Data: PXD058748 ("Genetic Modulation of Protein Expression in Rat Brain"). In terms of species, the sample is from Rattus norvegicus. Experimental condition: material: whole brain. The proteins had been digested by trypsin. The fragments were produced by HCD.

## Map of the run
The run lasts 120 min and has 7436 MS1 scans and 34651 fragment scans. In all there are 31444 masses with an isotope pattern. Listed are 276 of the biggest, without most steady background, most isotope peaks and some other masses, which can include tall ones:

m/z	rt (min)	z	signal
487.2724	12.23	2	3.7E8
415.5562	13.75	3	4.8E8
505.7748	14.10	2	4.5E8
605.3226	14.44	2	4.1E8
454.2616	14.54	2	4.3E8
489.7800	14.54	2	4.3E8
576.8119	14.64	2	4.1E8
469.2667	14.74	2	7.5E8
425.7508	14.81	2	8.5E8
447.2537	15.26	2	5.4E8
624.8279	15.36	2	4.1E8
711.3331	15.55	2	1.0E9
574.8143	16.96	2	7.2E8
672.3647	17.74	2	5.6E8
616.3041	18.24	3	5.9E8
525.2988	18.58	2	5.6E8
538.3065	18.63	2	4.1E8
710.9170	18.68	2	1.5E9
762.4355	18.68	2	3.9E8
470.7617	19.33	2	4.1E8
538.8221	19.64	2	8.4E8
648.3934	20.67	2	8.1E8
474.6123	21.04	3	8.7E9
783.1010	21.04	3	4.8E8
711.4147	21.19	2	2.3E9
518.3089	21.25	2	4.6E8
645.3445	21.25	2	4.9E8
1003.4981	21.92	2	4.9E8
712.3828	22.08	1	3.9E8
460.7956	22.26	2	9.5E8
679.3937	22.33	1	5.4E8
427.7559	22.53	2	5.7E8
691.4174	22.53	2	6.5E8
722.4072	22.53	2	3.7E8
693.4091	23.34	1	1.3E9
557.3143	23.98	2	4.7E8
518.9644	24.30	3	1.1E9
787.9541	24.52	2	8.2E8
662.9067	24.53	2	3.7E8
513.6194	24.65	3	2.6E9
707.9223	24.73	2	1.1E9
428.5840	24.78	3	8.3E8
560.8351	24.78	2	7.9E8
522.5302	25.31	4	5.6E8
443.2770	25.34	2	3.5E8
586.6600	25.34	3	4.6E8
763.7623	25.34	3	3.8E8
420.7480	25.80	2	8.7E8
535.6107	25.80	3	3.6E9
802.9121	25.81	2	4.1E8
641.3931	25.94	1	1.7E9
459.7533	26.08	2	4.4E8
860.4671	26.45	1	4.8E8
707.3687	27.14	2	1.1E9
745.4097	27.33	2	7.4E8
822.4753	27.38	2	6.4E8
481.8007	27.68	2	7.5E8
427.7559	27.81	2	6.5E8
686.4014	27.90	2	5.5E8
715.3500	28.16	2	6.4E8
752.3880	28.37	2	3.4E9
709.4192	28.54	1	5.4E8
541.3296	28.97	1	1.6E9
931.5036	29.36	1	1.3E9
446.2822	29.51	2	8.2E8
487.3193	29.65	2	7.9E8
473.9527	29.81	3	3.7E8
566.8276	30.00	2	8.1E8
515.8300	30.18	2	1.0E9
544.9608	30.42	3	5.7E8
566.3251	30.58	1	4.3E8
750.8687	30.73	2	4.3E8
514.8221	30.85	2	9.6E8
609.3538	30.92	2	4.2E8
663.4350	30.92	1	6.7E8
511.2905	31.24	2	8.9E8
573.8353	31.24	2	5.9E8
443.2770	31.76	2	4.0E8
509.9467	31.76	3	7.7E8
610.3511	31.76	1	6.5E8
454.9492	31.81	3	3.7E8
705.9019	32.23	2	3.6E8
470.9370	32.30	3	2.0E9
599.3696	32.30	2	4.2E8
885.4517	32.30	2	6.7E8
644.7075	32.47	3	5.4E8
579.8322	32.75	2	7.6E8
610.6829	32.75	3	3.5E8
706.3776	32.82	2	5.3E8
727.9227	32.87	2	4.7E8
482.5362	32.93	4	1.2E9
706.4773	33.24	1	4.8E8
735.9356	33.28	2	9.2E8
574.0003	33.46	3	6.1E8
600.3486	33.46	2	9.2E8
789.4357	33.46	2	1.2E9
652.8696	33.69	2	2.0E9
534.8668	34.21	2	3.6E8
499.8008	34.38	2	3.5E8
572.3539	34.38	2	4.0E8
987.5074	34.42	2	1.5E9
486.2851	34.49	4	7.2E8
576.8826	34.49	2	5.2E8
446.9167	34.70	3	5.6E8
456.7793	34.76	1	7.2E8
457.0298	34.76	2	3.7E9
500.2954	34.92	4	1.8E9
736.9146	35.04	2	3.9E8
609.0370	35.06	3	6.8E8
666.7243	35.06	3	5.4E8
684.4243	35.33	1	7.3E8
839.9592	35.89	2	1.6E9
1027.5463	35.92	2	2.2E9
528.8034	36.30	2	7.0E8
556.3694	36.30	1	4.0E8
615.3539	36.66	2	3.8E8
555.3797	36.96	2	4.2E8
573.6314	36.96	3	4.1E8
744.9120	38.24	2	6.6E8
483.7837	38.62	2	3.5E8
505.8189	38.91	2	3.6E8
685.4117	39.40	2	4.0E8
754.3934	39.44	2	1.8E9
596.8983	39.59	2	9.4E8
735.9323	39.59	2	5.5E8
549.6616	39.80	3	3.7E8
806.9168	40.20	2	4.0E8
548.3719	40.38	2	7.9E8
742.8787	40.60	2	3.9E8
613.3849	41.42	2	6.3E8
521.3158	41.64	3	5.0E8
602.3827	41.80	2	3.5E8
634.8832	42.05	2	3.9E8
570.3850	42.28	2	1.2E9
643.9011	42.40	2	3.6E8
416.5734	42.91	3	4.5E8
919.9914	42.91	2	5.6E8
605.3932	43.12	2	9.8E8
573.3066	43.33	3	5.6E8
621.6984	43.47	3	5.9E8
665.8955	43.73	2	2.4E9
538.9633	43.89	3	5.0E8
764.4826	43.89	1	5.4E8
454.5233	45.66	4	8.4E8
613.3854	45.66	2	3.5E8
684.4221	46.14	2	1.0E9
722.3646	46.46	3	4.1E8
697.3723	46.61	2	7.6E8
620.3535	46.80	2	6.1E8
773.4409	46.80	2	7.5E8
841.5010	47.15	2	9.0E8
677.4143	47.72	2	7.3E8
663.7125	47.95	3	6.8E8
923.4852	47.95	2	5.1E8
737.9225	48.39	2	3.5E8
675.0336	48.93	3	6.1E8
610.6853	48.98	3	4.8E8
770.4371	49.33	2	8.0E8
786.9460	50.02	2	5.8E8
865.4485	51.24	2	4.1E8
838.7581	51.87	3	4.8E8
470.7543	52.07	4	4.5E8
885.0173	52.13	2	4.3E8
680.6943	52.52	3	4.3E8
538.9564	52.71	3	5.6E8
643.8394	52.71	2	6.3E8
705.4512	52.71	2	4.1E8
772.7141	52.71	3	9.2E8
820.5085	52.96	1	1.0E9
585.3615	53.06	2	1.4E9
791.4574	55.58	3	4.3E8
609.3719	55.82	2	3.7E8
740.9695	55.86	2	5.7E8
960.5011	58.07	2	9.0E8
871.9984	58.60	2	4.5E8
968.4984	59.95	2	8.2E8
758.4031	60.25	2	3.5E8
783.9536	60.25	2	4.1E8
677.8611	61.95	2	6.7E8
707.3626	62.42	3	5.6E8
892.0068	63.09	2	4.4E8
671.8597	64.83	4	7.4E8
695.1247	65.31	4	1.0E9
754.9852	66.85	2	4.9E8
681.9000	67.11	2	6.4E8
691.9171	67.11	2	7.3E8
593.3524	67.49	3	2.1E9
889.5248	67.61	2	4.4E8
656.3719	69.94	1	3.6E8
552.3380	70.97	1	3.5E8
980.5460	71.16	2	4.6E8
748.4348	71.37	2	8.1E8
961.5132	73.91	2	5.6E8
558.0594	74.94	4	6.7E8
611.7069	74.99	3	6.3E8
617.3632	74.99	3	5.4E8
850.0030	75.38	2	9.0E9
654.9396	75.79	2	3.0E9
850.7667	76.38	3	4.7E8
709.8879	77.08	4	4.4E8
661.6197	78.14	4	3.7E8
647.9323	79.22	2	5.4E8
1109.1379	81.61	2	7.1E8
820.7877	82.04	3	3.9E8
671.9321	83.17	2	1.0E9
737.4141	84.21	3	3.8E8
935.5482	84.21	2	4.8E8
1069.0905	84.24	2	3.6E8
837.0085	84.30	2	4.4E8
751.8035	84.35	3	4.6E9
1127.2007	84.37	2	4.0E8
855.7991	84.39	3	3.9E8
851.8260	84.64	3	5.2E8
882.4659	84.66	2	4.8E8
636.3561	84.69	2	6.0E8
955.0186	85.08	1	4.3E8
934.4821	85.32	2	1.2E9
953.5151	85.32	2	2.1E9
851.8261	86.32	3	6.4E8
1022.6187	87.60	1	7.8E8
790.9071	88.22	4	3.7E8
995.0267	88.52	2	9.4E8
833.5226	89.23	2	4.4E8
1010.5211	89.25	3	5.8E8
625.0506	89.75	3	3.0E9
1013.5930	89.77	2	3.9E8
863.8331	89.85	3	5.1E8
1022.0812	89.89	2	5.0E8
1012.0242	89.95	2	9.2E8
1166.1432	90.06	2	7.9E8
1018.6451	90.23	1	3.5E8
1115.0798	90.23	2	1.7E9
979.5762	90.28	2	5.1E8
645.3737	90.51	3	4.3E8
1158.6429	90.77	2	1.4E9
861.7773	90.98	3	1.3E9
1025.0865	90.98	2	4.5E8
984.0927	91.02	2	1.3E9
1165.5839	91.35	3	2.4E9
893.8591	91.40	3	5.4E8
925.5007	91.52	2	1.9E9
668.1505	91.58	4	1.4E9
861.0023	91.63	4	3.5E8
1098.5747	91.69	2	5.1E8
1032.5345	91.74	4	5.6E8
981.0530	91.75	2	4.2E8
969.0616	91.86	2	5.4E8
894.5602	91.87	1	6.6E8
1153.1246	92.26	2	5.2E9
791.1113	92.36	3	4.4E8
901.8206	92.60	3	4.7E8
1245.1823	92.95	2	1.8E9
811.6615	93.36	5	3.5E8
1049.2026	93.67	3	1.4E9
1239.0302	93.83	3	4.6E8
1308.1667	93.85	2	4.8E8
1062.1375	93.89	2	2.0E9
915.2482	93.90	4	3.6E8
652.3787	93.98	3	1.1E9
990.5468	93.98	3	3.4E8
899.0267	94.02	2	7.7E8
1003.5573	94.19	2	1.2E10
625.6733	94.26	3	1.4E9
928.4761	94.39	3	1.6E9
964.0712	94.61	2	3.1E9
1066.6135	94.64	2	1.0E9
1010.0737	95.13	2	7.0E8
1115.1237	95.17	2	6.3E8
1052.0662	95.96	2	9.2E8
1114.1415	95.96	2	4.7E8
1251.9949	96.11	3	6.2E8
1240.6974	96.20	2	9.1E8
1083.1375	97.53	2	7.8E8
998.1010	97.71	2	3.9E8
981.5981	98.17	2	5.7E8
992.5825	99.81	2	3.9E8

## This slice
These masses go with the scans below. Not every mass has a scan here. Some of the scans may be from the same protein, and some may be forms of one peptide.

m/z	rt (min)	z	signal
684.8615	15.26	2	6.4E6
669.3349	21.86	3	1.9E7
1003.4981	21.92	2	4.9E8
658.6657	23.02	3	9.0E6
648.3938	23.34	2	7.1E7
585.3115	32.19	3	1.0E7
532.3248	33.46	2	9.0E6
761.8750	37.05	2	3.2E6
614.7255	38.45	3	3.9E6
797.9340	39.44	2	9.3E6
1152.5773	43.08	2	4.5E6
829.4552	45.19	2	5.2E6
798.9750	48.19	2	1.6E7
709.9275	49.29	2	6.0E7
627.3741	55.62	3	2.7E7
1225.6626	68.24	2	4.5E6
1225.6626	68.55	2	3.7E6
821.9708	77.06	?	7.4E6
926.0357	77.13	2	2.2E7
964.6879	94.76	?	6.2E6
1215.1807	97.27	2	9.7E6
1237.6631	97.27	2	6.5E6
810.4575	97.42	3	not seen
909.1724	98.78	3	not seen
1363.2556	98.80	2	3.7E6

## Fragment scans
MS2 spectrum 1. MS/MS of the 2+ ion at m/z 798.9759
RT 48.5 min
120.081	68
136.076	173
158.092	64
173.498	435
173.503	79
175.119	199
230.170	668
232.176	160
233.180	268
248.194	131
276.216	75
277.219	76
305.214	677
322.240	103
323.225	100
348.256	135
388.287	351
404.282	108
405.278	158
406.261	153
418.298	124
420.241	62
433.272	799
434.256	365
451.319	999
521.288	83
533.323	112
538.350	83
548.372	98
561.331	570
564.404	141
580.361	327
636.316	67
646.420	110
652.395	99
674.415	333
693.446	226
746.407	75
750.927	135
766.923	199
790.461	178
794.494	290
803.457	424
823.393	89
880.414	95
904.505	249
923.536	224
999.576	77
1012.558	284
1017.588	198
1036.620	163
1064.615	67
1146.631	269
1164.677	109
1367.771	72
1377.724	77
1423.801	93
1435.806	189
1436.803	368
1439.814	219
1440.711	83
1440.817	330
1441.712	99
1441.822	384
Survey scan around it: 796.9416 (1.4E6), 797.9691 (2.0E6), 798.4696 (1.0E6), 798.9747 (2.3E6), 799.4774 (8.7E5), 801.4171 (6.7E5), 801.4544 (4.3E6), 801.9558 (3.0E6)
Likeliest peptide: [TMTpro]-QQLETLEK[TMTpro] (prob. 99%)
Source protein: Nuclear mitotic apparatus protein 1 (Numa1, F1LW91)
Fragment assignments:
305.214  cleaved tag
405.278  a1+
433.272  b1+
451.319  y1+
561.331  b2+
580.361  y2+
646.420  a3+
674.415  b3+
693.446  y3+
790.461  parent-NH3++
794.494  y4+
803.457  b4+
904.505  b5+
923.536  y5+
999.576  b6-H2O+
1017.588  b6+
1036.620  y6+
1146.631  b7+
1164.677  y7+

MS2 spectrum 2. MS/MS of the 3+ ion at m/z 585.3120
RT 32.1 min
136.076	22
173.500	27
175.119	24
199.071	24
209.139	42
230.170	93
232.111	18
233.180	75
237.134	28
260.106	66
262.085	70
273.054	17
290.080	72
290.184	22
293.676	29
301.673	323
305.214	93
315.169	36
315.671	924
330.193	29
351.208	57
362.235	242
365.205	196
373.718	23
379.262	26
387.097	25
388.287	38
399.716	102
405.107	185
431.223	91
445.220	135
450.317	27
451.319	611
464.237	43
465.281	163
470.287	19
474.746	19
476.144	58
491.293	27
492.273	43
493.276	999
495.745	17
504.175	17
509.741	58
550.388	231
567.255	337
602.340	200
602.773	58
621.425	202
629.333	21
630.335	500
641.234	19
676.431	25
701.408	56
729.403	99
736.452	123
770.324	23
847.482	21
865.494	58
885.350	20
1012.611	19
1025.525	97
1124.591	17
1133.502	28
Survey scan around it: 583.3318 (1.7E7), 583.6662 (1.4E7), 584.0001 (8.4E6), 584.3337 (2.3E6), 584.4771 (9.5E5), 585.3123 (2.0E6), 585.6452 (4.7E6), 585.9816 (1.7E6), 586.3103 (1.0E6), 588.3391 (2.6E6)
Likeliest peptide: [TMTpro]-GMHVC[Carbamidomethyl]EDAVK[TMTpro] (prob. 99%)
Source protein: Numb-like protein (Numbl, A1L1I3)
Fragment assignments:
209.139  int(HV-CO)
232.111  int(VC[Carbamidomethyl]-CO)
237.134  int(HV)
260.106  int(VC[Carbamidomethyl])
262.085  int(C[Carbamidomethyl]E-CO)
290.080  int(C[Carbamidomethyl]E)
305.214  cleaved tag
315.671  b3++
362.235  b1+
365.205  b4++
387.097  int(C[Carbamidomethyl]ED-H2O)
405.107  int(C[Carbamidomethyl]ED)
445.220  b5++
451.319  y1+
465.281  a2+
476.144  int(C[Carbamidomethyl]EDA)
493.276  b2+
504.175  int(VC[Carbamidomethyl]ED)
509.741  b6++
550.388  y2+
567.255  b7++
602.340  a3+
602.773  b8++
621.425  y3+
630.335  b3+
701.408  a4+
729.403  b4+
736.452  y4+
847.482  y5-H2O+
865.494  y5+
1025.525  y6+
1124.591  y7+
1133.502  b7+

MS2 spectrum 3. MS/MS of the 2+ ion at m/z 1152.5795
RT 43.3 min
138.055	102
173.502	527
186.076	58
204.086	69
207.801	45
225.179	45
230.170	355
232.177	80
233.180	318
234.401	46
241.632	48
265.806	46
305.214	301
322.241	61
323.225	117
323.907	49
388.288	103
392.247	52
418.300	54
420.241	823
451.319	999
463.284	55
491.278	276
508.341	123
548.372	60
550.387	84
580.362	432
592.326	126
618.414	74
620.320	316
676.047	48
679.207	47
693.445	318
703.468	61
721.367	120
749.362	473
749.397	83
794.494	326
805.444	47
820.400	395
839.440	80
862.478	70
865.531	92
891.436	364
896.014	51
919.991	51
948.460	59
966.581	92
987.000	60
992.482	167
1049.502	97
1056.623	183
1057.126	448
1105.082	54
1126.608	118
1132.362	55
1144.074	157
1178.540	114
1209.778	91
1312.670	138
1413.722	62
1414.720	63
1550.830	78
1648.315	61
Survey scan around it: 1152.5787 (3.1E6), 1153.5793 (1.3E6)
Likeliest peptide: [TMTpro]-DAEEAATGEC[Carbamidomethyl]TATLEK[TMTpro] (prob. 99%)
Source protein: Kininogen-1 (Kng1, P08934)
Fragment assignments:
305.214  cleaved tag
392.247  a1+
420.241  b1+
451.319  y1+
463.284  a2+
491.278  b2+
580.362  y2+
592.326  a3+
620.320  b3+
693.445  y3+
721.367  a4+
749.362  b4+
794.494  y4+
820.400  b5+
865.531  y5+
891.436  b6+
966.581  y6+
992.482  b7+
1049.502  b8+
1126.608  y7+
1144.074  parent-NH3++
1178.540  b9+
1312.670  y9+
1413.722  y10+
1414.720  y10+ M+1

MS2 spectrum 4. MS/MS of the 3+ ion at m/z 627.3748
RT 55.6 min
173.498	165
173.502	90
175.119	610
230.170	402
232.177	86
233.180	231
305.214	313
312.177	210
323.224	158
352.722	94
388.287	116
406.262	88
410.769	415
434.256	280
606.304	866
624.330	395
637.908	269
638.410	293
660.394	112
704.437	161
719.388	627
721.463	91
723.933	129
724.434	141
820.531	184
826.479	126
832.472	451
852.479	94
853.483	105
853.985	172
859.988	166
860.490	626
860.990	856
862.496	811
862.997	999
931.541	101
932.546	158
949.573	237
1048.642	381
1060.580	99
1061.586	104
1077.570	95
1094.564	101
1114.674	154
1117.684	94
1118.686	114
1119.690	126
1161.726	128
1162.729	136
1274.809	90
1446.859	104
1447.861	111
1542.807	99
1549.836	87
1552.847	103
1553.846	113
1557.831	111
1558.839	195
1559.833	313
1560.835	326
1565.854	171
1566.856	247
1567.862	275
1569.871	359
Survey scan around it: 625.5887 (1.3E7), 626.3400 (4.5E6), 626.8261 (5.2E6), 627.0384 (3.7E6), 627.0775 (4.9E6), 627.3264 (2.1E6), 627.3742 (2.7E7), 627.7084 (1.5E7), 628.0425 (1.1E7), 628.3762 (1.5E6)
Likeliest peptide: [TMTpro]-EGDLIVEVNK[TMTpro]R (prob. 99%)
Source protein: Membrane-associated guanylate kinase, WW and PDZ domain-containing protein 1 (Magi1, Q4L1J4)
Fragment assignments:
175.119  y1+
305.214  cleaved tag
352.722  y3-NH3++
406.262  a1+
410.769  y4++
434.256  b1+
606.304  b3+
637.908  y8++
638.410  y8++ M+1
704.437  y3-NH3+
719.388  b4+
721.463  y3+
723.933  y10++
724.434  y10++ M+1
820.531  y4+
832.472  b5+
931.541  b6+
932.546  y5-NH3+
949.573  y5+
1048.642  y6+
1060.580  b7+
1061.586  b7+ M+1
1161.726  y7+
1162.729  y7+ M+1
1274.809  y8+
1446.859  y10+
1447.861  y10+ M+1

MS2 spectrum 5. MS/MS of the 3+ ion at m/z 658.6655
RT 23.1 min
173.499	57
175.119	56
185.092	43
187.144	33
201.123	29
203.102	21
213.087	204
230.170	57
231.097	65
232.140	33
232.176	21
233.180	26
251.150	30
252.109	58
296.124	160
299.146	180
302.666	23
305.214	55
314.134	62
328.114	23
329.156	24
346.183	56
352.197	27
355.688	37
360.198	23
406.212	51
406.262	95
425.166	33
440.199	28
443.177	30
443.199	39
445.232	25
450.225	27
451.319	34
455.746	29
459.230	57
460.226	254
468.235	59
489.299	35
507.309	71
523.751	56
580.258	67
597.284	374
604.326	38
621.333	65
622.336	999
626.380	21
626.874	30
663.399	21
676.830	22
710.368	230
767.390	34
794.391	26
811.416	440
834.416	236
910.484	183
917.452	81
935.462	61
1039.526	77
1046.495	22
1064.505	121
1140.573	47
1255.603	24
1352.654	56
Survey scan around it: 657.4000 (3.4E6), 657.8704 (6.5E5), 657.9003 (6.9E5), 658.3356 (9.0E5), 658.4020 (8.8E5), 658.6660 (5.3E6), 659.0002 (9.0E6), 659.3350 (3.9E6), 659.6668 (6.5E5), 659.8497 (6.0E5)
Likeliest peptide: [TMTpro]-TTDPDTEVTLHNNGR (prob. 99%)
Source protein: Platelet-derived growth factor receptor alpha (Pdgfra, P20786)
Fragment assignments:
175.119  y1+
185.092  int(DP-CO)
201.123  int(VT)
203.102  int(TE-CO)
213.087  int(DP)
231.097  int(TE)
232.140  y2+
251.150  int(LH)
252.109  int(HN)
296.124  int(TDP-H2O)
299.146  y5++
305.214  cleaved tag
314.134  int(TDP)
328.114  int(DPD)
329.156  y3-NH3+
346.183  y3+
352.197  int(TLH)
355.688  y6++
406.212  y7++
406.262  b1+
443.177  int(PDTE)
443.199  y4-NH3+
455.746  y8++
460.226  y4+
489.299  b2-H2O+
507.309  b2+
580.258  y5-NH3+
597.284  y5+
604.326  b3-H2O+
622.336  b3+
676.830  y12++
710.368  y6+
794.391  y7-NH3+
811.416  y7+
834.416  b5+
910.484  y8+
917.452  b6-H2O+
935.462  b6+
1039.526  y9+
1046.495  b7-H2O+
1064.505  b7+
1140.573  y10+
1255.603  y11+
1352.654  y12+

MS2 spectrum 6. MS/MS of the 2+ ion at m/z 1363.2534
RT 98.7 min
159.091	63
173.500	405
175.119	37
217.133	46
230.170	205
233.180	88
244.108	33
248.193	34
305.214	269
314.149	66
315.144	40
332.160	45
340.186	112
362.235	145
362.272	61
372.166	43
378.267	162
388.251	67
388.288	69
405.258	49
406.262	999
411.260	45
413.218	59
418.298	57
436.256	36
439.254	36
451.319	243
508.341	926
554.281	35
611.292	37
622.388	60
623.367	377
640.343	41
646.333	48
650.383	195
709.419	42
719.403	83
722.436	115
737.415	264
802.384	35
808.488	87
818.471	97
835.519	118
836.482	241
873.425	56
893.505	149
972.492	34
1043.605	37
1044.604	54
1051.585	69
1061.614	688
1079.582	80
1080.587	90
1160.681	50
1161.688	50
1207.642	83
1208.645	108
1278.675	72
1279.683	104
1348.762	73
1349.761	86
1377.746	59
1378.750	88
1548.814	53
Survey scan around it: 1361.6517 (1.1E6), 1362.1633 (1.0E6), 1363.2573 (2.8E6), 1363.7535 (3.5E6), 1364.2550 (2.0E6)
Likeliest peptide: [TMTpro]-TPFSVGWQAVSTVPELVDGK[TMTpro] (prob. 99%)
Source protein: Contactin-4 (Cntn4, Q62845)
Fragment assignments:
159.091  immonium W
244.108  int(GW)
305.214  cleaved tag
314.149  int(PFS-H2O)
315.144  int(WQ)
332.160  int(PFS)
340.186  int(PEL)
372.166  int(GWQ)
378.267  a1+
406.262  b1+
439.254  int(VPEL)
451.319  y1+
508.341  y2+
554.281  int(PELVD)
622.388  a3+
623.367  y3+
650.383  b3+
709.419  a4+
719.403  b4-H2O+
722.436  y4+
737.415  b4+
808.488  a5+
818.471  b5-H2O+
835.519  y5+
836.482  b5+
893.505  b6+
1043.605  y7-H2O+
1051.585  a7+
1061.614  y7+
1079.582  b7+
1080.587  b7+ M+1
1160.681  y8+
1161.688  y8+ M+1
1207.642  b8+
1208.645  b8+ M+1
1278.675  b9+
1279.683  b9+ M+1
1348.762  y10+
1349.761  y10+ M+1
1377.746  b10+
1378.750  b10+ M+1

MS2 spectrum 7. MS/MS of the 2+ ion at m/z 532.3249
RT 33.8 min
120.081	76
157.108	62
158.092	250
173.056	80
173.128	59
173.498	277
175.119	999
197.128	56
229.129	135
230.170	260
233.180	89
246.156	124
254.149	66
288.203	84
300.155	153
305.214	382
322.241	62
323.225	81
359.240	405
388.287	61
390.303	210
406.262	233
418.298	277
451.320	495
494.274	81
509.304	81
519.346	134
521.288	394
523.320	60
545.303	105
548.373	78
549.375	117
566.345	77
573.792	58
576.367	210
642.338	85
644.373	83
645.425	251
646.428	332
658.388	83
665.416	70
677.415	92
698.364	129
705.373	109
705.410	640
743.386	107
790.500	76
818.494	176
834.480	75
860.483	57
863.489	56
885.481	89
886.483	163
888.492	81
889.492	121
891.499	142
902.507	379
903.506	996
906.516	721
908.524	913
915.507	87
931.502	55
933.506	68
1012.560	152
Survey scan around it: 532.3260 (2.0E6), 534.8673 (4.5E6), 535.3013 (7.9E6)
Likeliest peptide: [TMTpro]-TLGEIAR (prob. 99%)
Source protein: S-phase cyclin A-associated protein in the ER (Scaper, A0ABK0M1U7)
Fragment assignments:
157.108  y1-H2O+
158.092  y1-NH3+
175.119  y1+
229.129  y2-NH3+
246.156  y2+
300.155  int(LGE)
305.214  cleaved tag
359.240  y3+
406.262  b1+
519.346  b2+
523.320  parent-H2O++
545.303  y5+
548.373  a3+
576.367  b3+
658.388  y6+
677.415  a4+
705.410  b4+
790.500  a5+
818.494  b5+

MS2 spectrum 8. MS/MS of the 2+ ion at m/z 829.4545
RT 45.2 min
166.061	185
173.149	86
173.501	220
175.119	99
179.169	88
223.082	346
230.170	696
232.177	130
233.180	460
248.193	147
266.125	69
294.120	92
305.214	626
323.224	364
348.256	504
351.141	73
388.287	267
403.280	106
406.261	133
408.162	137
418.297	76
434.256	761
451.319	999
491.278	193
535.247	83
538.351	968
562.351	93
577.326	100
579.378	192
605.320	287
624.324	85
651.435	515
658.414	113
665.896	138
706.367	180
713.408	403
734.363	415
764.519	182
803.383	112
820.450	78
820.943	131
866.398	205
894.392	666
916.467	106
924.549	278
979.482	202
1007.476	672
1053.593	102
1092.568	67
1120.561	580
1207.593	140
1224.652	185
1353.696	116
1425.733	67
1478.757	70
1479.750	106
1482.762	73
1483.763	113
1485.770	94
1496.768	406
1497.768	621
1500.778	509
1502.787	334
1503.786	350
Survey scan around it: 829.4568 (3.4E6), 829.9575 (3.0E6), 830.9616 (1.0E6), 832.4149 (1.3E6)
Likeliest peptide: [TMTpro]-EGNEC[Carbamidomethyl]LLSK[TMTpro] (prob. 99%)
Source protein: Dual E2 ubiquitin-conjugating enzyme/E3 ubiquitin-protein ligase BIRC6 (Birc6, A0A0G2JZ53)
Fragment assignments:
305.214  cleaved tag
406.261  a1+
434.256  b1+
451.319  y1+
491.278  b2+
538.351  y2+
577.326  a3+
605.320  b3+
651.435  y3+
706.367  a4+
734.363  b4+
764.519  y4+
820.450  parent-H2O++
820.943  parent-NH3++
866.398  a5+
894.392  b5+
924.549  y5+
979.482  a6+
1007.476  b6+
1053.593  y6+
1092.568  a7+
1120.561  b7+
1207.593  b8+
1224.652  y8+

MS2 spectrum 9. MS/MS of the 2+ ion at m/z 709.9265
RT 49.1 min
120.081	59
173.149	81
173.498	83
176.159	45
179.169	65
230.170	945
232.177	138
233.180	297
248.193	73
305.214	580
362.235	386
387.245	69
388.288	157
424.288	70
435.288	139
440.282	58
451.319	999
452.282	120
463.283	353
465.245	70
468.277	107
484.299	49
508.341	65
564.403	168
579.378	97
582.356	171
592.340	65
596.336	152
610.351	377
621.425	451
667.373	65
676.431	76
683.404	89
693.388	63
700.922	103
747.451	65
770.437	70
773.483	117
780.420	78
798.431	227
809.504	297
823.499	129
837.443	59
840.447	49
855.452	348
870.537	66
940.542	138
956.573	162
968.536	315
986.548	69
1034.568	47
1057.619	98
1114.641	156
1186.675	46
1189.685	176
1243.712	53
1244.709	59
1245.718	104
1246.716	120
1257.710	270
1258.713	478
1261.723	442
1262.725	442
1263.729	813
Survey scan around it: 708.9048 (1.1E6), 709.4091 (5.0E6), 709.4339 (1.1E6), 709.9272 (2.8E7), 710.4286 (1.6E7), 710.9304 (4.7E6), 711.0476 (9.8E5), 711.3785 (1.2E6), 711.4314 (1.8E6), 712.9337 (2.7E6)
Likeliest peptide: [TMTpro]-GTFTSGLK[TMTpro] (prob. 99%)
Source protein: Succinate--CoA ligase [ADP-forming] subunit beta, mitochondrial (Sucla2, A0A8I6A1U8)
Fragment assignments:
120.081  immonium F
305.214  cleaved tag
362.235  b1+
435.288  a2+
451.319  y1+
463.283  b2+
564.403  y2+
582.356  a3+
592.340  b3-H2O+
610.351  b3+
621.425  y3+
693.388  b4-H2O+
700.922  parent-H2O++
770.437  a5+
780.420  b5-H2O+
798.431  b5+
809.504  y5+
837.443  b6-H2O+
855.452  b6+
940.542  a7+
956.573  y6+
968.536  b7+
1057.619  y7+

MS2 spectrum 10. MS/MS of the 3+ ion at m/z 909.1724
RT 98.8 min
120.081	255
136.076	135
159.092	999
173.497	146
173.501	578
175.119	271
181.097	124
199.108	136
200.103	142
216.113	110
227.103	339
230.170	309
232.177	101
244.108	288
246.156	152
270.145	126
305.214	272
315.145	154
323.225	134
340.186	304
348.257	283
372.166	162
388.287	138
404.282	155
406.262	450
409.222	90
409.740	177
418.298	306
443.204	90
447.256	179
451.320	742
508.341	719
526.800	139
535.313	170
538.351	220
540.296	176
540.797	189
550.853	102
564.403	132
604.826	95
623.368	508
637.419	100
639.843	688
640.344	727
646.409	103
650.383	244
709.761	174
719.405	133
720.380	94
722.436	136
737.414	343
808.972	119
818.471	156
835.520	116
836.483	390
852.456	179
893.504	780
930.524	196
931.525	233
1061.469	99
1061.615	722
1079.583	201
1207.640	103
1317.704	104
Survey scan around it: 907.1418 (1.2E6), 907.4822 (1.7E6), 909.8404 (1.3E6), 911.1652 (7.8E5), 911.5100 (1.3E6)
The same neutral mass as scan 6, in a different charge state and at about the same time. Shared peaks include that scan's b7+, b8+, y1+, y2+, y3+, y4+, y5+ and y7+.
Likeliest peptide: [TMTpro]-TPFSVGWQAVSTVPELVDGK[TMTpro] (prob. 99%)
Source protein: Contactin-4 (Cntn4, Q62845)
Fragment assignments:
120.081  immonium F
159.092  immonium W
199.108  int(PE-CO)
200.103  int(QA)
216.113  int(GW-CO)
227.103  int(PE)
244.108  int(GW)
305.214  cleaved tag
315.145  int(WQ)
340.186  int(PEL)
372.166  int(GWQ)
406.262  b1+
443.204  int(GWQA)
451.320  y1+
508.341  y2+
623.368  y3+
650.383  b3+
719.405  b4-H2O+
722.436  y4+
737.414  b4+
818.471  b5-H2O+
835.520  y5+
836.483  b5+
893.504  b6+
1061.615  y7+
1079.583  b7+
1207.640  b8+

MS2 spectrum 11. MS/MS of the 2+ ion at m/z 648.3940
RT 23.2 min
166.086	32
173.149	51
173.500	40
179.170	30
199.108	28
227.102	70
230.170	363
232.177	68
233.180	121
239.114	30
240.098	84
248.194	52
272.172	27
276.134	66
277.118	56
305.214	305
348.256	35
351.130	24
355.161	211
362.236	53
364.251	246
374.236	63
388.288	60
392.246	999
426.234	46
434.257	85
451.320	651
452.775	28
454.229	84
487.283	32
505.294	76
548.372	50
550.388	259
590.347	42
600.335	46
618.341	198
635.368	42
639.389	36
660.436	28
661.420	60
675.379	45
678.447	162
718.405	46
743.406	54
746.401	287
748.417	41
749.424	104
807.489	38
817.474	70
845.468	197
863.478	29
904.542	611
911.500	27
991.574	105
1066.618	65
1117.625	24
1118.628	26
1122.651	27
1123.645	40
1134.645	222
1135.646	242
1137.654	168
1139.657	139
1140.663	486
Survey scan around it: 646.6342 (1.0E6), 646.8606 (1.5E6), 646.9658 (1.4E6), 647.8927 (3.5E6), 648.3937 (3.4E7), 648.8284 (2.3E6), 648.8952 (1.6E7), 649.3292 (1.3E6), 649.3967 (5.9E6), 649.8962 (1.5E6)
Likeliest peptide: [TMTpro]-SPTASPK[TMTpro] (prob. 90%)
Source protein: E3 ubiquitin-protein ligase PDZRN3 (Pdzrn3, P68907)
Fragment assignments:
305.214  cleaved tag
364.251  a1+
392.246  b1+
451.320  y1+
452.775  y6++
454.229  int(PTASP)
548.372  y2+
590.347  b3+
639.389  parent-H2O++
748.417  b5+
807.489  y5+
817.474  a6+
845.468  b6+
904.542  y6+

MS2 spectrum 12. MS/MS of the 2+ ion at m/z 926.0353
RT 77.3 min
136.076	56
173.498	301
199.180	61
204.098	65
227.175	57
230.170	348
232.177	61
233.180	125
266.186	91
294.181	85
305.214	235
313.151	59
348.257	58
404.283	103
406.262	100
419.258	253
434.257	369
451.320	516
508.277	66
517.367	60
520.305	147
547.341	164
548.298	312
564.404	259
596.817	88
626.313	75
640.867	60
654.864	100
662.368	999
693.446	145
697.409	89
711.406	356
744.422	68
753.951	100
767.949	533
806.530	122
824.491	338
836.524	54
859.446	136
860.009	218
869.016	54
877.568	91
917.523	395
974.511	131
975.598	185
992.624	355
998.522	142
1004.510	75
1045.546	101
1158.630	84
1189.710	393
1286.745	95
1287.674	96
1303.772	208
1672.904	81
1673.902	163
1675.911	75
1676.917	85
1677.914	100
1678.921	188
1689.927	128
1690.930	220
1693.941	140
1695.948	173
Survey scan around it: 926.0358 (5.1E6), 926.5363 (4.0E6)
Likeliest peptide: [TMTpro]-ELDPSQALEIK[TMTpro] (prob. 99%)
Source protein: E3 ubiquitin-protein ligase PDZRN3 (Pdzrn3, P68907)
Fragment assignments:
305.214  cleaved tag
313.151  int(PSQ)
406.262  a1+
434.257  b1+
451.320  y1+
547.341  b2+
564.404  y2+
626.313  int(PSQALE)
662.368  b3+
693.446  y3+
806.530  y4+
877.568  y5+
917.523  parent-NH3++
974.511  b6+
1045.546  b7+
1158.630  b8+
1189.710  y8+
1287.674  b9+

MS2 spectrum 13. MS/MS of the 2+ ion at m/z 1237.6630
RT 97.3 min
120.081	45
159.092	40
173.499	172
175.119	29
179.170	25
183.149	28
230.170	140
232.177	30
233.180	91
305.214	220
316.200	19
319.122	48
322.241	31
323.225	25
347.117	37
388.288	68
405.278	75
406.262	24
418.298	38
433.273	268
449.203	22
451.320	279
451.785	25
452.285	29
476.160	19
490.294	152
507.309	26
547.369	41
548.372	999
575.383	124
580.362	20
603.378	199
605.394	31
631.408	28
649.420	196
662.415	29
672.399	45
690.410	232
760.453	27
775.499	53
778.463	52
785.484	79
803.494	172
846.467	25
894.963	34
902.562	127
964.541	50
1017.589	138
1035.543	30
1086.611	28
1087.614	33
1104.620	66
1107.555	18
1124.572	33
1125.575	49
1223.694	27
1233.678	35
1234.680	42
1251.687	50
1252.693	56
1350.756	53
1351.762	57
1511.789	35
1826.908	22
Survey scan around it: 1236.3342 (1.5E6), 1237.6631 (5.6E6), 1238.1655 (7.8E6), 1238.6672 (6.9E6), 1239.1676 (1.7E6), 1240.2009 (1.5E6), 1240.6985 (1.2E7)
Likeliest peptide: [TMTpro]-QGLSLVDSFVC[Carbamidomethyl]WETPK[TMTpro] (prob. 99%)
Source protein: Raftlin family member 2 (Rftn2, A0ABK0LKZ9)
Fragment assignments:
120.081  immonium F
159.092  immonium W
305.214  cleaved tag
319.122  int(C[Carbamidomethyl]W-CO)
347.117  int(C[Carbamidomethyl]W)
405.278  a1+
433.273  b1+
449.203  int(VDSF)
451.320  y1+
476.160  int(C[Carbamidomethyl]WE)
490.294  b2+
548.372  y2+
575.383  a3+
603.378  b3+
631.408  y3-H2O+
649.420  y3+
662.415  a4+
672.399  b4-H2O+
690.410  b4+
760.453  y4-H2O+
775.499  a5+
778.463  y4+
785.484  b5-H2O+
803.494  b5+
902.562  b6+
964.541  y5+
1017.589  b7+
1086.611  b8-H2O+
1087.614  b8-H2O+ M+1
1104.620  b8+
1107.555  y6-NH3+
1124.572  y6+
1223.694  a9+
1233.678  b9-H2O+
1234.680  b9-H2O+ M+1
1251.687  b9+
1252.693  b9+ M+1
1350.756  b10+
1351.762  b10+ M+1

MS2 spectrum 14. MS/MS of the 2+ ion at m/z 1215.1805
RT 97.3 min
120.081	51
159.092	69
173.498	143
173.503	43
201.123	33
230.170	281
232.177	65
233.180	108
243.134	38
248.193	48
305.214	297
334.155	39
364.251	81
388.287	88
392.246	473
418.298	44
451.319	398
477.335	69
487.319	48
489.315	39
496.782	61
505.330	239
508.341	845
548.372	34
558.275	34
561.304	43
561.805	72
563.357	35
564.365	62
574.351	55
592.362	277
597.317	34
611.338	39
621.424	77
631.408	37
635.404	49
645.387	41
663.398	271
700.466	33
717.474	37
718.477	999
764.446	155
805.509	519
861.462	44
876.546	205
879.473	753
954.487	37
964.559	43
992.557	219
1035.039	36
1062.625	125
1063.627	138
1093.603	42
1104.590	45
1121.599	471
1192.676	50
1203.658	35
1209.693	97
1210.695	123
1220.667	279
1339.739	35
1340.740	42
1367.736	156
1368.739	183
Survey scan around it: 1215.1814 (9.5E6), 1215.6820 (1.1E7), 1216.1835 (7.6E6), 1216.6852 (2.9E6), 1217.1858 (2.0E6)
Likeliest peptide: [TMTpro]-SLSATDIEVFWASPIGK[TMTpro] (prob. 99%)
Source protein: Contactin-4 (Cntn4, Q62845)
Fragment assignments:
120.081  immonium F
159.092  immonium W
201.123  int(LS)
243.134  int(IE)
305.214  cleaved tag
334.155  int(FW)
364.251  a1+
392.246  b1+
451.319  y1+
477.335  a2+
487.319  b2-H2O+
505.330  b2+
508.341  y2+
564.365  a3+
574.351  b3-H2O+
592.362  b3+
621.424  y3+
635.404  a4+
645.387  b4-H2O+
663.398  b4+
700.466  y4-H2O+
718.477  y4+
764.446  b5+
805.509  y5+
861.462  b6-H2O+
876.546  y6+
879.473  b6+
964.559  a7+
992.557  b7+
1062.625  y7+
1063.627  y7+ M+1
1093.603  a8+
1121.599  b8+
1192.676  y8-NH3+
1209.693  y8+
1210.695  y8+ M+1
1220.667  b9+
1339.739  a10+
1340.740  a10+ M+1
1367.736  b10+
1368.739  b10+ M+1

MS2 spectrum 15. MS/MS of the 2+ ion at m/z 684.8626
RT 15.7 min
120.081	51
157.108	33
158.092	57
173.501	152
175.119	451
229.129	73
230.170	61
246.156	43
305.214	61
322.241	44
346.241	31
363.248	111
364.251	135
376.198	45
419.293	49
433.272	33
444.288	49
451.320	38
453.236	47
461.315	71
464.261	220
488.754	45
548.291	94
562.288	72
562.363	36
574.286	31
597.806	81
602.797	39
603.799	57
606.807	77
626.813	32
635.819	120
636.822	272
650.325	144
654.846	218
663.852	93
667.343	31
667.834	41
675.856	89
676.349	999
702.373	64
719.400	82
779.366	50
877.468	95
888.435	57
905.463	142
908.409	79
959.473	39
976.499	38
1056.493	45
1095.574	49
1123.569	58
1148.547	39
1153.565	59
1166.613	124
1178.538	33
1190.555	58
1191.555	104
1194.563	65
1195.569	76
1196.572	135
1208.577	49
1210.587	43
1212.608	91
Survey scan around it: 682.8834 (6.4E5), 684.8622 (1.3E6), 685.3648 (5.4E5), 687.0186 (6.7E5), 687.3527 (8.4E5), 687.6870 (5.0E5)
Likeliest peptide: [TMTpro]-REEGEAFAR (prob. 99%)
Source protein: a variant or close relative of Ras-related protein Rab-2A (Rab2a, P05712)
Fragment assignments:
120.081  immonium F
157.108  y1-H2O+
158.092  y1-NH3+
175.119  y1+
229.129  y2-NH3+
246.156  y2+
305.214  cleaved tag
376.198  y3-NH3+
453.236  b5++
461.315  b1+
464.261  y4+
488.754  b6++
562.288  b7++
562.363  a2+
597.806  b8++
650.325  y6+
675.856  parent-H2O++
676.349  parent-NH3++
702.373  b3-NH3+
719.400  b3+
779.366  y7+
877.468  a5+
888.435  b5-NH3+
905.463  b5+
908.409  y8+
959.473  b6-NH3+
976.499  b6+
1095.574  a7+
1123.569  b7+

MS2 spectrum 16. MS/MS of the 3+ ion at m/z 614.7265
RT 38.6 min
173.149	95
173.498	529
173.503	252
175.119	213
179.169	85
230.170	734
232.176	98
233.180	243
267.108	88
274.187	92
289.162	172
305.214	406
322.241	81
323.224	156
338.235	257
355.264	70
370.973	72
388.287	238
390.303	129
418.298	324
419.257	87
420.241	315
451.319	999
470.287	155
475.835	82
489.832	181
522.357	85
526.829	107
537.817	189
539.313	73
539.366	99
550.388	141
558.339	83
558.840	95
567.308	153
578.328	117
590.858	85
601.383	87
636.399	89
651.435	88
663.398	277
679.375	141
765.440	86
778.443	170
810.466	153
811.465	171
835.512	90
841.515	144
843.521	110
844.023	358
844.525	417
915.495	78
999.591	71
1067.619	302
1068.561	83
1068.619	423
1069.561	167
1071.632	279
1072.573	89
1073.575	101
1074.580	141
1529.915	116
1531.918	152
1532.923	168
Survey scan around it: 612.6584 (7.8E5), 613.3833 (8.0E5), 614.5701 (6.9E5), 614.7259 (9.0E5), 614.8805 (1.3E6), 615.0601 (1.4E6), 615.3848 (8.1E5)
Likeliest peptide: [TMTpro]-K[TMTpro]LQVENAK[TMTpro] (prob. 90%)
Source protein: Aminoacyl tRNA synthetase complex-interacting multifunctional protein 1 (Aimp1, Q4G079)
Fragment assignments:
305.214  cleaved tag
451.319  y1+
489.832  b3++
522.357  y2+
539.366  b4++
636.399  y3+
765.440  y4+

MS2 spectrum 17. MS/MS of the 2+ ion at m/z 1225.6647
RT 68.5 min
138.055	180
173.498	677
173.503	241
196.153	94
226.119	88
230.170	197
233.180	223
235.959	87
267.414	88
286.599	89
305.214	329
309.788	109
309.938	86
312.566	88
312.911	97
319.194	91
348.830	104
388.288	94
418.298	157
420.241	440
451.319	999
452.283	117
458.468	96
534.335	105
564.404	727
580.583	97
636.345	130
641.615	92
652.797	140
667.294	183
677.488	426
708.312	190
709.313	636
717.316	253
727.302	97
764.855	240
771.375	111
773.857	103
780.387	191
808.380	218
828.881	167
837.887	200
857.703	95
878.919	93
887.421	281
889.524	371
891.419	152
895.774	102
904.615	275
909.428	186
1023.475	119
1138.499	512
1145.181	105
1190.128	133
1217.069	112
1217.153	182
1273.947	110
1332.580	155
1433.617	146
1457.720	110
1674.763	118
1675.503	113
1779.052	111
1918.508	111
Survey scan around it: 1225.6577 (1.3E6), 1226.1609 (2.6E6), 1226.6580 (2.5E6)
Likeliest peptide: [TMTpro]-DC[Carbamidomethyl]EVTNDGHTIQVILK[TMTpro] (prob. 99%)
Source protein: Carbonic anhydrase-related protein (Ca8, Q5PPN4)
Fragment assignments:
305.214  cleaved tag
420.241  b1+
451.319  y1+
564.404  y2+
677.488  y3+
708.312  b10-H2O++
709.313  b3+
717.316  b10++
764.855  b11-H2O++
773.857  b11++
780.387  a4+
808.380  b4+
828.881  b12-H2O++
837.887  b12++
887.421  b13++
891.419  b5-H2O+
904.615  y5+
909.428  b5+
1023.475  b6+
1138.499  b7+
1217.153  parent-NH3++
1332.580  b9+
1433.617  b10+
1674.763  b12+

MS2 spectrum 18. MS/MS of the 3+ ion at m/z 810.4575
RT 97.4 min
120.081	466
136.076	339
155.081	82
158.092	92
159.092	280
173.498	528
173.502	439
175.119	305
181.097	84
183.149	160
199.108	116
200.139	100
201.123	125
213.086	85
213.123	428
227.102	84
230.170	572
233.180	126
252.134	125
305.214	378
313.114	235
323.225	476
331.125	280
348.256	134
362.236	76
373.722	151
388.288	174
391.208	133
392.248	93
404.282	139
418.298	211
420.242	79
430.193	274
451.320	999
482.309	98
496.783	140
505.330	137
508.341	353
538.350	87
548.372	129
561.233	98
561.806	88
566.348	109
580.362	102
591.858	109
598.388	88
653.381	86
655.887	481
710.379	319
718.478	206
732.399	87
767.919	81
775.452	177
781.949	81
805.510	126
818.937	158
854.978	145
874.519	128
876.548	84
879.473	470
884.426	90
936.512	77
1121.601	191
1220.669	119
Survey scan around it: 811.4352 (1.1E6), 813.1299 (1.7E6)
The same neutral mass as scan 14, in a different charge state and at about the same time. Recurring here: that scan's b6+, b8+, b9+, y1+, y2+, y4+, y5+ and y6+.
Likeliest peptide: [TMTpro]-SLSATDIEVFWASPIGK[TMTpro] (prob. 99%)
Source protein: Contactin-4 (Cntn4, Q62845)
Fragment assignments:
120.081  immonium F
159.092  immonium W
305.214  cleaved tag
392.248  b1+
451.320  y1+
505.330  b2+
508.341  y2+
718.478  y4+
805.510  y5+
876.548  y6+
879.473  b6+
1121.601  b8+
1220.669  b9+

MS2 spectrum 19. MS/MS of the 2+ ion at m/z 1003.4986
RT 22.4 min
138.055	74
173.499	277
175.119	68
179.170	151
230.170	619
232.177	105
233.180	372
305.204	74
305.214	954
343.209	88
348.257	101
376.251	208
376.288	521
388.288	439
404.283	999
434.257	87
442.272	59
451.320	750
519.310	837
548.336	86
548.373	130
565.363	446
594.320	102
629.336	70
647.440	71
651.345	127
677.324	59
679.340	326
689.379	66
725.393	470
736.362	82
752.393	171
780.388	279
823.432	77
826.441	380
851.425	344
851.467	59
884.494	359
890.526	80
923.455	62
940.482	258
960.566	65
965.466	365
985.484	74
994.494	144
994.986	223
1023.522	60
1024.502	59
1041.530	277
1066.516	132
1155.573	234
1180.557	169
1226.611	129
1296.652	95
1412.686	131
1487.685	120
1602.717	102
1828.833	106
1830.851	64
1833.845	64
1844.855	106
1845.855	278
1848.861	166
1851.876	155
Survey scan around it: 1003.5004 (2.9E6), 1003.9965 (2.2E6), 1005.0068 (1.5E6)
Likeliest peptide: [TMTpro]-VDC[Carbamidomethyl]TANTNTC[Carbamidomethyl]NK[TMTpro] (prob. 99%)
Source protein: Protein disulfide-isomerase A3 (Pdia3, P11598)
Fragment assignments:
305.214  cleaved tag
376.288  a1+
404.283  b1+
451.320  y1+
519.310  b2+
548.336  y2-NH3+
565.363  y2+
651.345  a3+
679.340  b3+
725.393  y3+
752.393  a4+
780.388  b4+
823.432  a5+
826.441  y4+
851.425  b5+
923.455  y5-NH3+
940.482  y5+
965.466  b6+
994.494  parent-H2O++
994.986  parent-NH3++
1023.522  y6-H2O+
1024.502  y6-NH3+
1041.530  y6+
1066.516  b7+
1155.573  y7+
1180.557  b8+
1226.611  y8+
1487.685  y10+
1602.717  y11+

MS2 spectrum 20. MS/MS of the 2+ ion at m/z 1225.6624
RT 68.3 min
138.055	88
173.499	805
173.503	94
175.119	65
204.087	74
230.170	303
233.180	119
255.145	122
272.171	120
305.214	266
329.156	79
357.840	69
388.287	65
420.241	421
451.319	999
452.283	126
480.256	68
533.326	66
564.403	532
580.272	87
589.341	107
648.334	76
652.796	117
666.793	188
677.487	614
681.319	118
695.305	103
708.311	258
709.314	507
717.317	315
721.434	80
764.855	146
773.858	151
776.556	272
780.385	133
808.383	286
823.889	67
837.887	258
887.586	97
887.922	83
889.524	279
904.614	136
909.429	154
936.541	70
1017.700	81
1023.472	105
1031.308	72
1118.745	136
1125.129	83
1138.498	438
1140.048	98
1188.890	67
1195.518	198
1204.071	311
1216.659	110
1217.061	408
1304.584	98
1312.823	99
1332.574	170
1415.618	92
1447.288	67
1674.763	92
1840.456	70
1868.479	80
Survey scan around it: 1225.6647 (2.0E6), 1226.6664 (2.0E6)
Same precursor as scan 17 and at about the same time. Shared peaks include that scan's b10++, b11++, b12+, b12++, y1+, y2+, y3+ and y5+.
Likeliest peptide: [TMTpro]-DC[Carbamidomethyl]EVTNDGHTIQVILK[TMTpro] (prob. 99%)
Source protein: Carbonic anhydrase-related protein (Ca8, Q5PPN4)
Fragment assignments:
305.214  cleaved tag
420.241  b1+
451.319  y1+
480.256  int(HTIQ)
564.403  y2+
580.272  b2+
666.793  b9++
677.487  y3+
681.319  a3+
708.311  b10-H2O++
709.314  b3+
717.317  b10++
764.855  b11-H2O++
773.858  b11++
776.556  y4+
780.385  a4+
808.383  b4+
837.887  b12++
887.586  y5-NH3+
904.614  y5+
909.429  b5+
1017.700  y6+
1023.472  b6+
1118.745  y7+
1138.498  b7+
1195.518  b8+
1216.659  parent-H2O++
1304.584  a9+
1312.823  y9+
1332.574  b9+
1415.618  b10-H2O+
1674.763  b12+

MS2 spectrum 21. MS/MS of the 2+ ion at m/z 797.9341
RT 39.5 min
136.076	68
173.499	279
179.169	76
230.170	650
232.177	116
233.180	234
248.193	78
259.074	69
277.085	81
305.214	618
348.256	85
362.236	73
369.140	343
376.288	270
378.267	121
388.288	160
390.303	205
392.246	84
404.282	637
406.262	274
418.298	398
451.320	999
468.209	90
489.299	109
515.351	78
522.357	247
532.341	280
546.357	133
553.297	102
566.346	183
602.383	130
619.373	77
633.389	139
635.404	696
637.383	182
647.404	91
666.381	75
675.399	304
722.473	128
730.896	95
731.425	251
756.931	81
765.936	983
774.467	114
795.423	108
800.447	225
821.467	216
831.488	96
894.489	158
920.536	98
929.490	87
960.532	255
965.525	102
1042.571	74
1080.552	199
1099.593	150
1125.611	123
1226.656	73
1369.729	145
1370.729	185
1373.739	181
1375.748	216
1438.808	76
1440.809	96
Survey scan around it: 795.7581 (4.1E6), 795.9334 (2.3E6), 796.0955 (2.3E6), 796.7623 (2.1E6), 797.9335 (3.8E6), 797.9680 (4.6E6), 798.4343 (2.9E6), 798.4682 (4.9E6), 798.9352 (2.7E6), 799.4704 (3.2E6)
Likeliest peptide: [TMTpro]-TM[Oxidation]LEYADK[TMTpro] (prob. 99%)
Source protein: Sodium channel protein type 3 subunit alpha (Scn3a, P08104) (or a close relative)
Fragment assignments:
136.076  immonium Y
305.214  cleaved tag
378.267  a1+
406.262  b1+
451.320  y1+
489.299  b2-CH4SO+
553.297  b2+
566.346  y2+
602.383  b3-CH4SO+
619.373  y3-H2O+
637.383  y3+
666.381  b3+
731.425  b4-CH4SO+
765.936  parent-CH4SO++
795.423  b4+
800.447  y4+
894.489  b5-CH4SO+
929.490  y5+
965.525  b6-CH4SO+
1042.571  y6+
1080.552  b7-CH4SO+
1125.611  y7-CH4SO+
Probably co-isolated: [TMTpro]-IQEVGEPSK[TMTpro] [z=2] - b2+ 546.357, y3+ 635.404, b3+ 675.399, b4+ 774.467, y5+ 821.467, b5+ 831.488, y6+ 920.536, b6+ 960.532

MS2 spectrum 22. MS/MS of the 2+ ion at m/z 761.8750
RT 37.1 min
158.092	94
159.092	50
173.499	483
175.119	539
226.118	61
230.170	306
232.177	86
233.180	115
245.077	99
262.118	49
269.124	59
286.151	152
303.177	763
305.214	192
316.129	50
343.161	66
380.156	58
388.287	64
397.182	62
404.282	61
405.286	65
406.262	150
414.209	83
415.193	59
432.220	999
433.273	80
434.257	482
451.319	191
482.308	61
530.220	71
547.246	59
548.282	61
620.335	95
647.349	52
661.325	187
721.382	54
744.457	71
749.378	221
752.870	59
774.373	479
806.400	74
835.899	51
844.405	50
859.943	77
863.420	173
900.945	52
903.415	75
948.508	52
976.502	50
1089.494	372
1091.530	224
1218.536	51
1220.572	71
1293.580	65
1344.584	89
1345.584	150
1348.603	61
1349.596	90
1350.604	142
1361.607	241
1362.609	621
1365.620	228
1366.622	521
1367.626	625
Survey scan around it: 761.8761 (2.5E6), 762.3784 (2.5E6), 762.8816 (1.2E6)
Likeliest peptide: [TMTpro]-EWEGGLDEQR (prob. 99%)
Source protein: Platelet-derived growth factor receptor alpha (Pdgfra, P20786)
Fragment assignments:
158.092  y1-NH3+
159.092  immonium W
175.119  y1+
245.077  int(DE)
286.151  y2-NH3+
303.177  y2+
305.214  cleaved tag
316.129  int(WE)
343.161  int(GGLD)
406.262  a1+
414.209  y3-H2O+
415.193  y3-NH3+
432.220  y3+
434.257  b1+
530.220  y4-NH3+
547.246  y4+
620.335  b2+
721.382  a3+
749.378  b3+
752.870  parent-H2O++
774.373  y7+
806.400  b4+
863.420  b5+
903.415  y8+
948.508  a6+
976.502  b6+
1089.494  y9+
1091.530  b7+
1220.572  b8+

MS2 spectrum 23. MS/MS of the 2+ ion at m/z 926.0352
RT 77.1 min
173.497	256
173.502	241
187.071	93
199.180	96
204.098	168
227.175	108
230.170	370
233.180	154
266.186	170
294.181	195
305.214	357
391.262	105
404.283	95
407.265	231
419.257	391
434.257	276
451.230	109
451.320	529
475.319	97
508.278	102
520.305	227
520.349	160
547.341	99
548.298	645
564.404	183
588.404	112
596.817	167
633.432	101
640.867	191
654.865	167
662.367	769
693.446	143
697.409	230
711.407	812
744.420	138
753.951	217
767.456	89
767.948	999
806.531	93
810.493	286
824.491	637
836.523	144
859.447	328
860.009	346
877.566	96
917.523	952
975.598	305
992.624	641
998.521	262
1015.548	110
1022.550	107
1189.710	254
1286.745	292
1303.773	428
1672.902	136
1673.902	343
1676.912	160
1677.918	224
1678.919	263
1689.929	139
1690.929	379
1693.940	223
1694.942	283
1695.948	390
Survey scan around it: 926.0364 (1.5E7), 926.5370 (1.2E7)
Same precursor as scan 12 and at about the same time. Shared peaks include that scan's b2+, b3+, y1+, y2+, y3+, y4+, y5+ and y8+.
Likeliest peptide: [TMTpro]-ELDPSQALEIK[TMTpro] (prob. 99%)
Source protein: E3 ubiquitin-protein ligase PDZRN3 (Pdzrn3, P68907)
Fragment assignments:
305.214  cleaved tag
434.257  b1+
451.320  y1+
547.341  b2+
564.404  y2+
662.367  b3+
693.446  y3+
806.531  y4+
877.566  y5+
917.523  parent-NH3++
1189.710  y8+

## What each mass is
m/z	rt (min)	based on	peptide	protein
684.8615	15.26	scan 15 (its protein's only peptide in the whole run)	[TMTpro]-REEGEAFAR	a variant or close relative of Rab2a (rests on one peptide)
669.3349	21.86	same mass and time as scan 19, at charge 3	[TMTpro]-VDC[Carbamidomethyl]TANTNTC[Carbamidomethyl]NK[TMTpro]	Pdia3
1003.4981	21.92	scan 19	[TMTpro]-VDC[Carbamidomethyl]TANTNTC[Carbamidomethyl]NK[TMTpro]	Pdia3
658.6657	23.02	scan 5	[TMTpro]-TTDPDTEVTLHNNGR	Pdgfra
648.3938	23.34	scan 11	[TMTpro]-SPTASPK[TMTpro]	Pdzrn3
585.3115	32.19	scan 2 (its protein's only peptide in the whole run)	[TMTpro]-GMHVC[Carbamidomethyl]EDAVK[TMTpro]	Numbl (rests on one peptide)
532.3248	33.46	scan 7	[TMTpro]-TLGEIAR	Scaper
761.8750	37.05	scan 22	[TMTpro]-EWEGGLDEQR	Pdgfra
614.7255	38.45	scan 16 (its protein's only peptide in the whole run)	[TMTpro]-K[TMTpro]LQVENAK[TMTpro]	Aimp1 (rests on one peptide)
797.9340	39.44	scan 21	[TMTpro]-TM[Oxidation]LEYADK[TMTpro]	Scn3a (or a close relative)
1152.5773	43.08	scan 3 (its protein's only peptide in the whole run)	[TMTpro]-DAEEAATGEC[Carbamidomethyl]TATLEK[TMTpro]	Kng1 (rests on one peptide)
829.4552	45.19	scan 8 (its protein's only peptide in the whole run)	[TMTpro]-EGNEC[Carbamidomethyl]LLSK[TMTpro]	Birc6 (rests on one peptide)
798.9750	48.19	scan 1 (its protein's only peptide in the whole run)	[TMTpro]-QQLETLEK[TMTpro]	Numa1 (rests on one peptide)
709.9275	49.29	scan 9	[TMTpro]-GTFTSGLK[TMTpro]	Sucla2
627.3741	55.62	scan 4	[TMTpro]-EGDLIVEVNK[TMTpro]R	Magi1
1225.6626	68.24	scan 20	[TMTpro]-DC[Carbamidomethyl]EVTNDGHTIQVILK[TMTpro]	Ca8
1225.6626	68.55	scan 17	[TMTpro]-DC[Carbamidomethyl]EVTNDGHTIQVILK[TMTpro]	Ca8
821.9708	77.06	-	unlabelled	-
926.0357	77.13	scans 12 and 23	[TMTpro]-ELDPSQALEIK[TMTpro]	Pdzrn3
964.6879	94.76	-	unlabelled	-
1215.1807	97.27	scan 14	[TMTpro]-SLSATDIEVFWASPIGK[TMTpro]	Cntn4
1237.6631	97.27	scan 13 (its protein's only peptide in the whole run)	[TMTpro]-QGLSLVDSFVC[Carbamidomethyl]WETPK[TMTpro]	Rftn2 (rests on one peptide)
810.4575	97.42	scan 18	[TMTpro]-SLSATDIEVFWASPIGK[TMTpro]	Cntn4
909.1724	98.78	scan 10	[TMTpro]-TPFSVGWQAVSTVPELVDGK[TMTpro]	Cntn4
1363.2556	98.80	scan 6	[TMTpro]-TPFSVGWQAVSTVPELVDGK[TMTpro]	Cntn4

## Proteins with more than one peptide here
- Scans 5 and 22: 2 peptides of Platelet-derived growth factor receptor alpha (Pdgfra, P20786). These scans cover residues 151-165 and 1001-1010 of its 1088 residues.
- Scans 6, 10, 14 and 18: 2 peptides of Contactin-4 (Cntn4, Q62845). These scans cover residues 636-655 and 812-828 of its 1026 residues.
- Scans 11, 12 and 23: 2 peptides of E3 ubiquitin-protein ligase PDZRN3 (Pdzrn3, P68907). These scans cover residues 824-834 and 844-850 of its 1062 residues.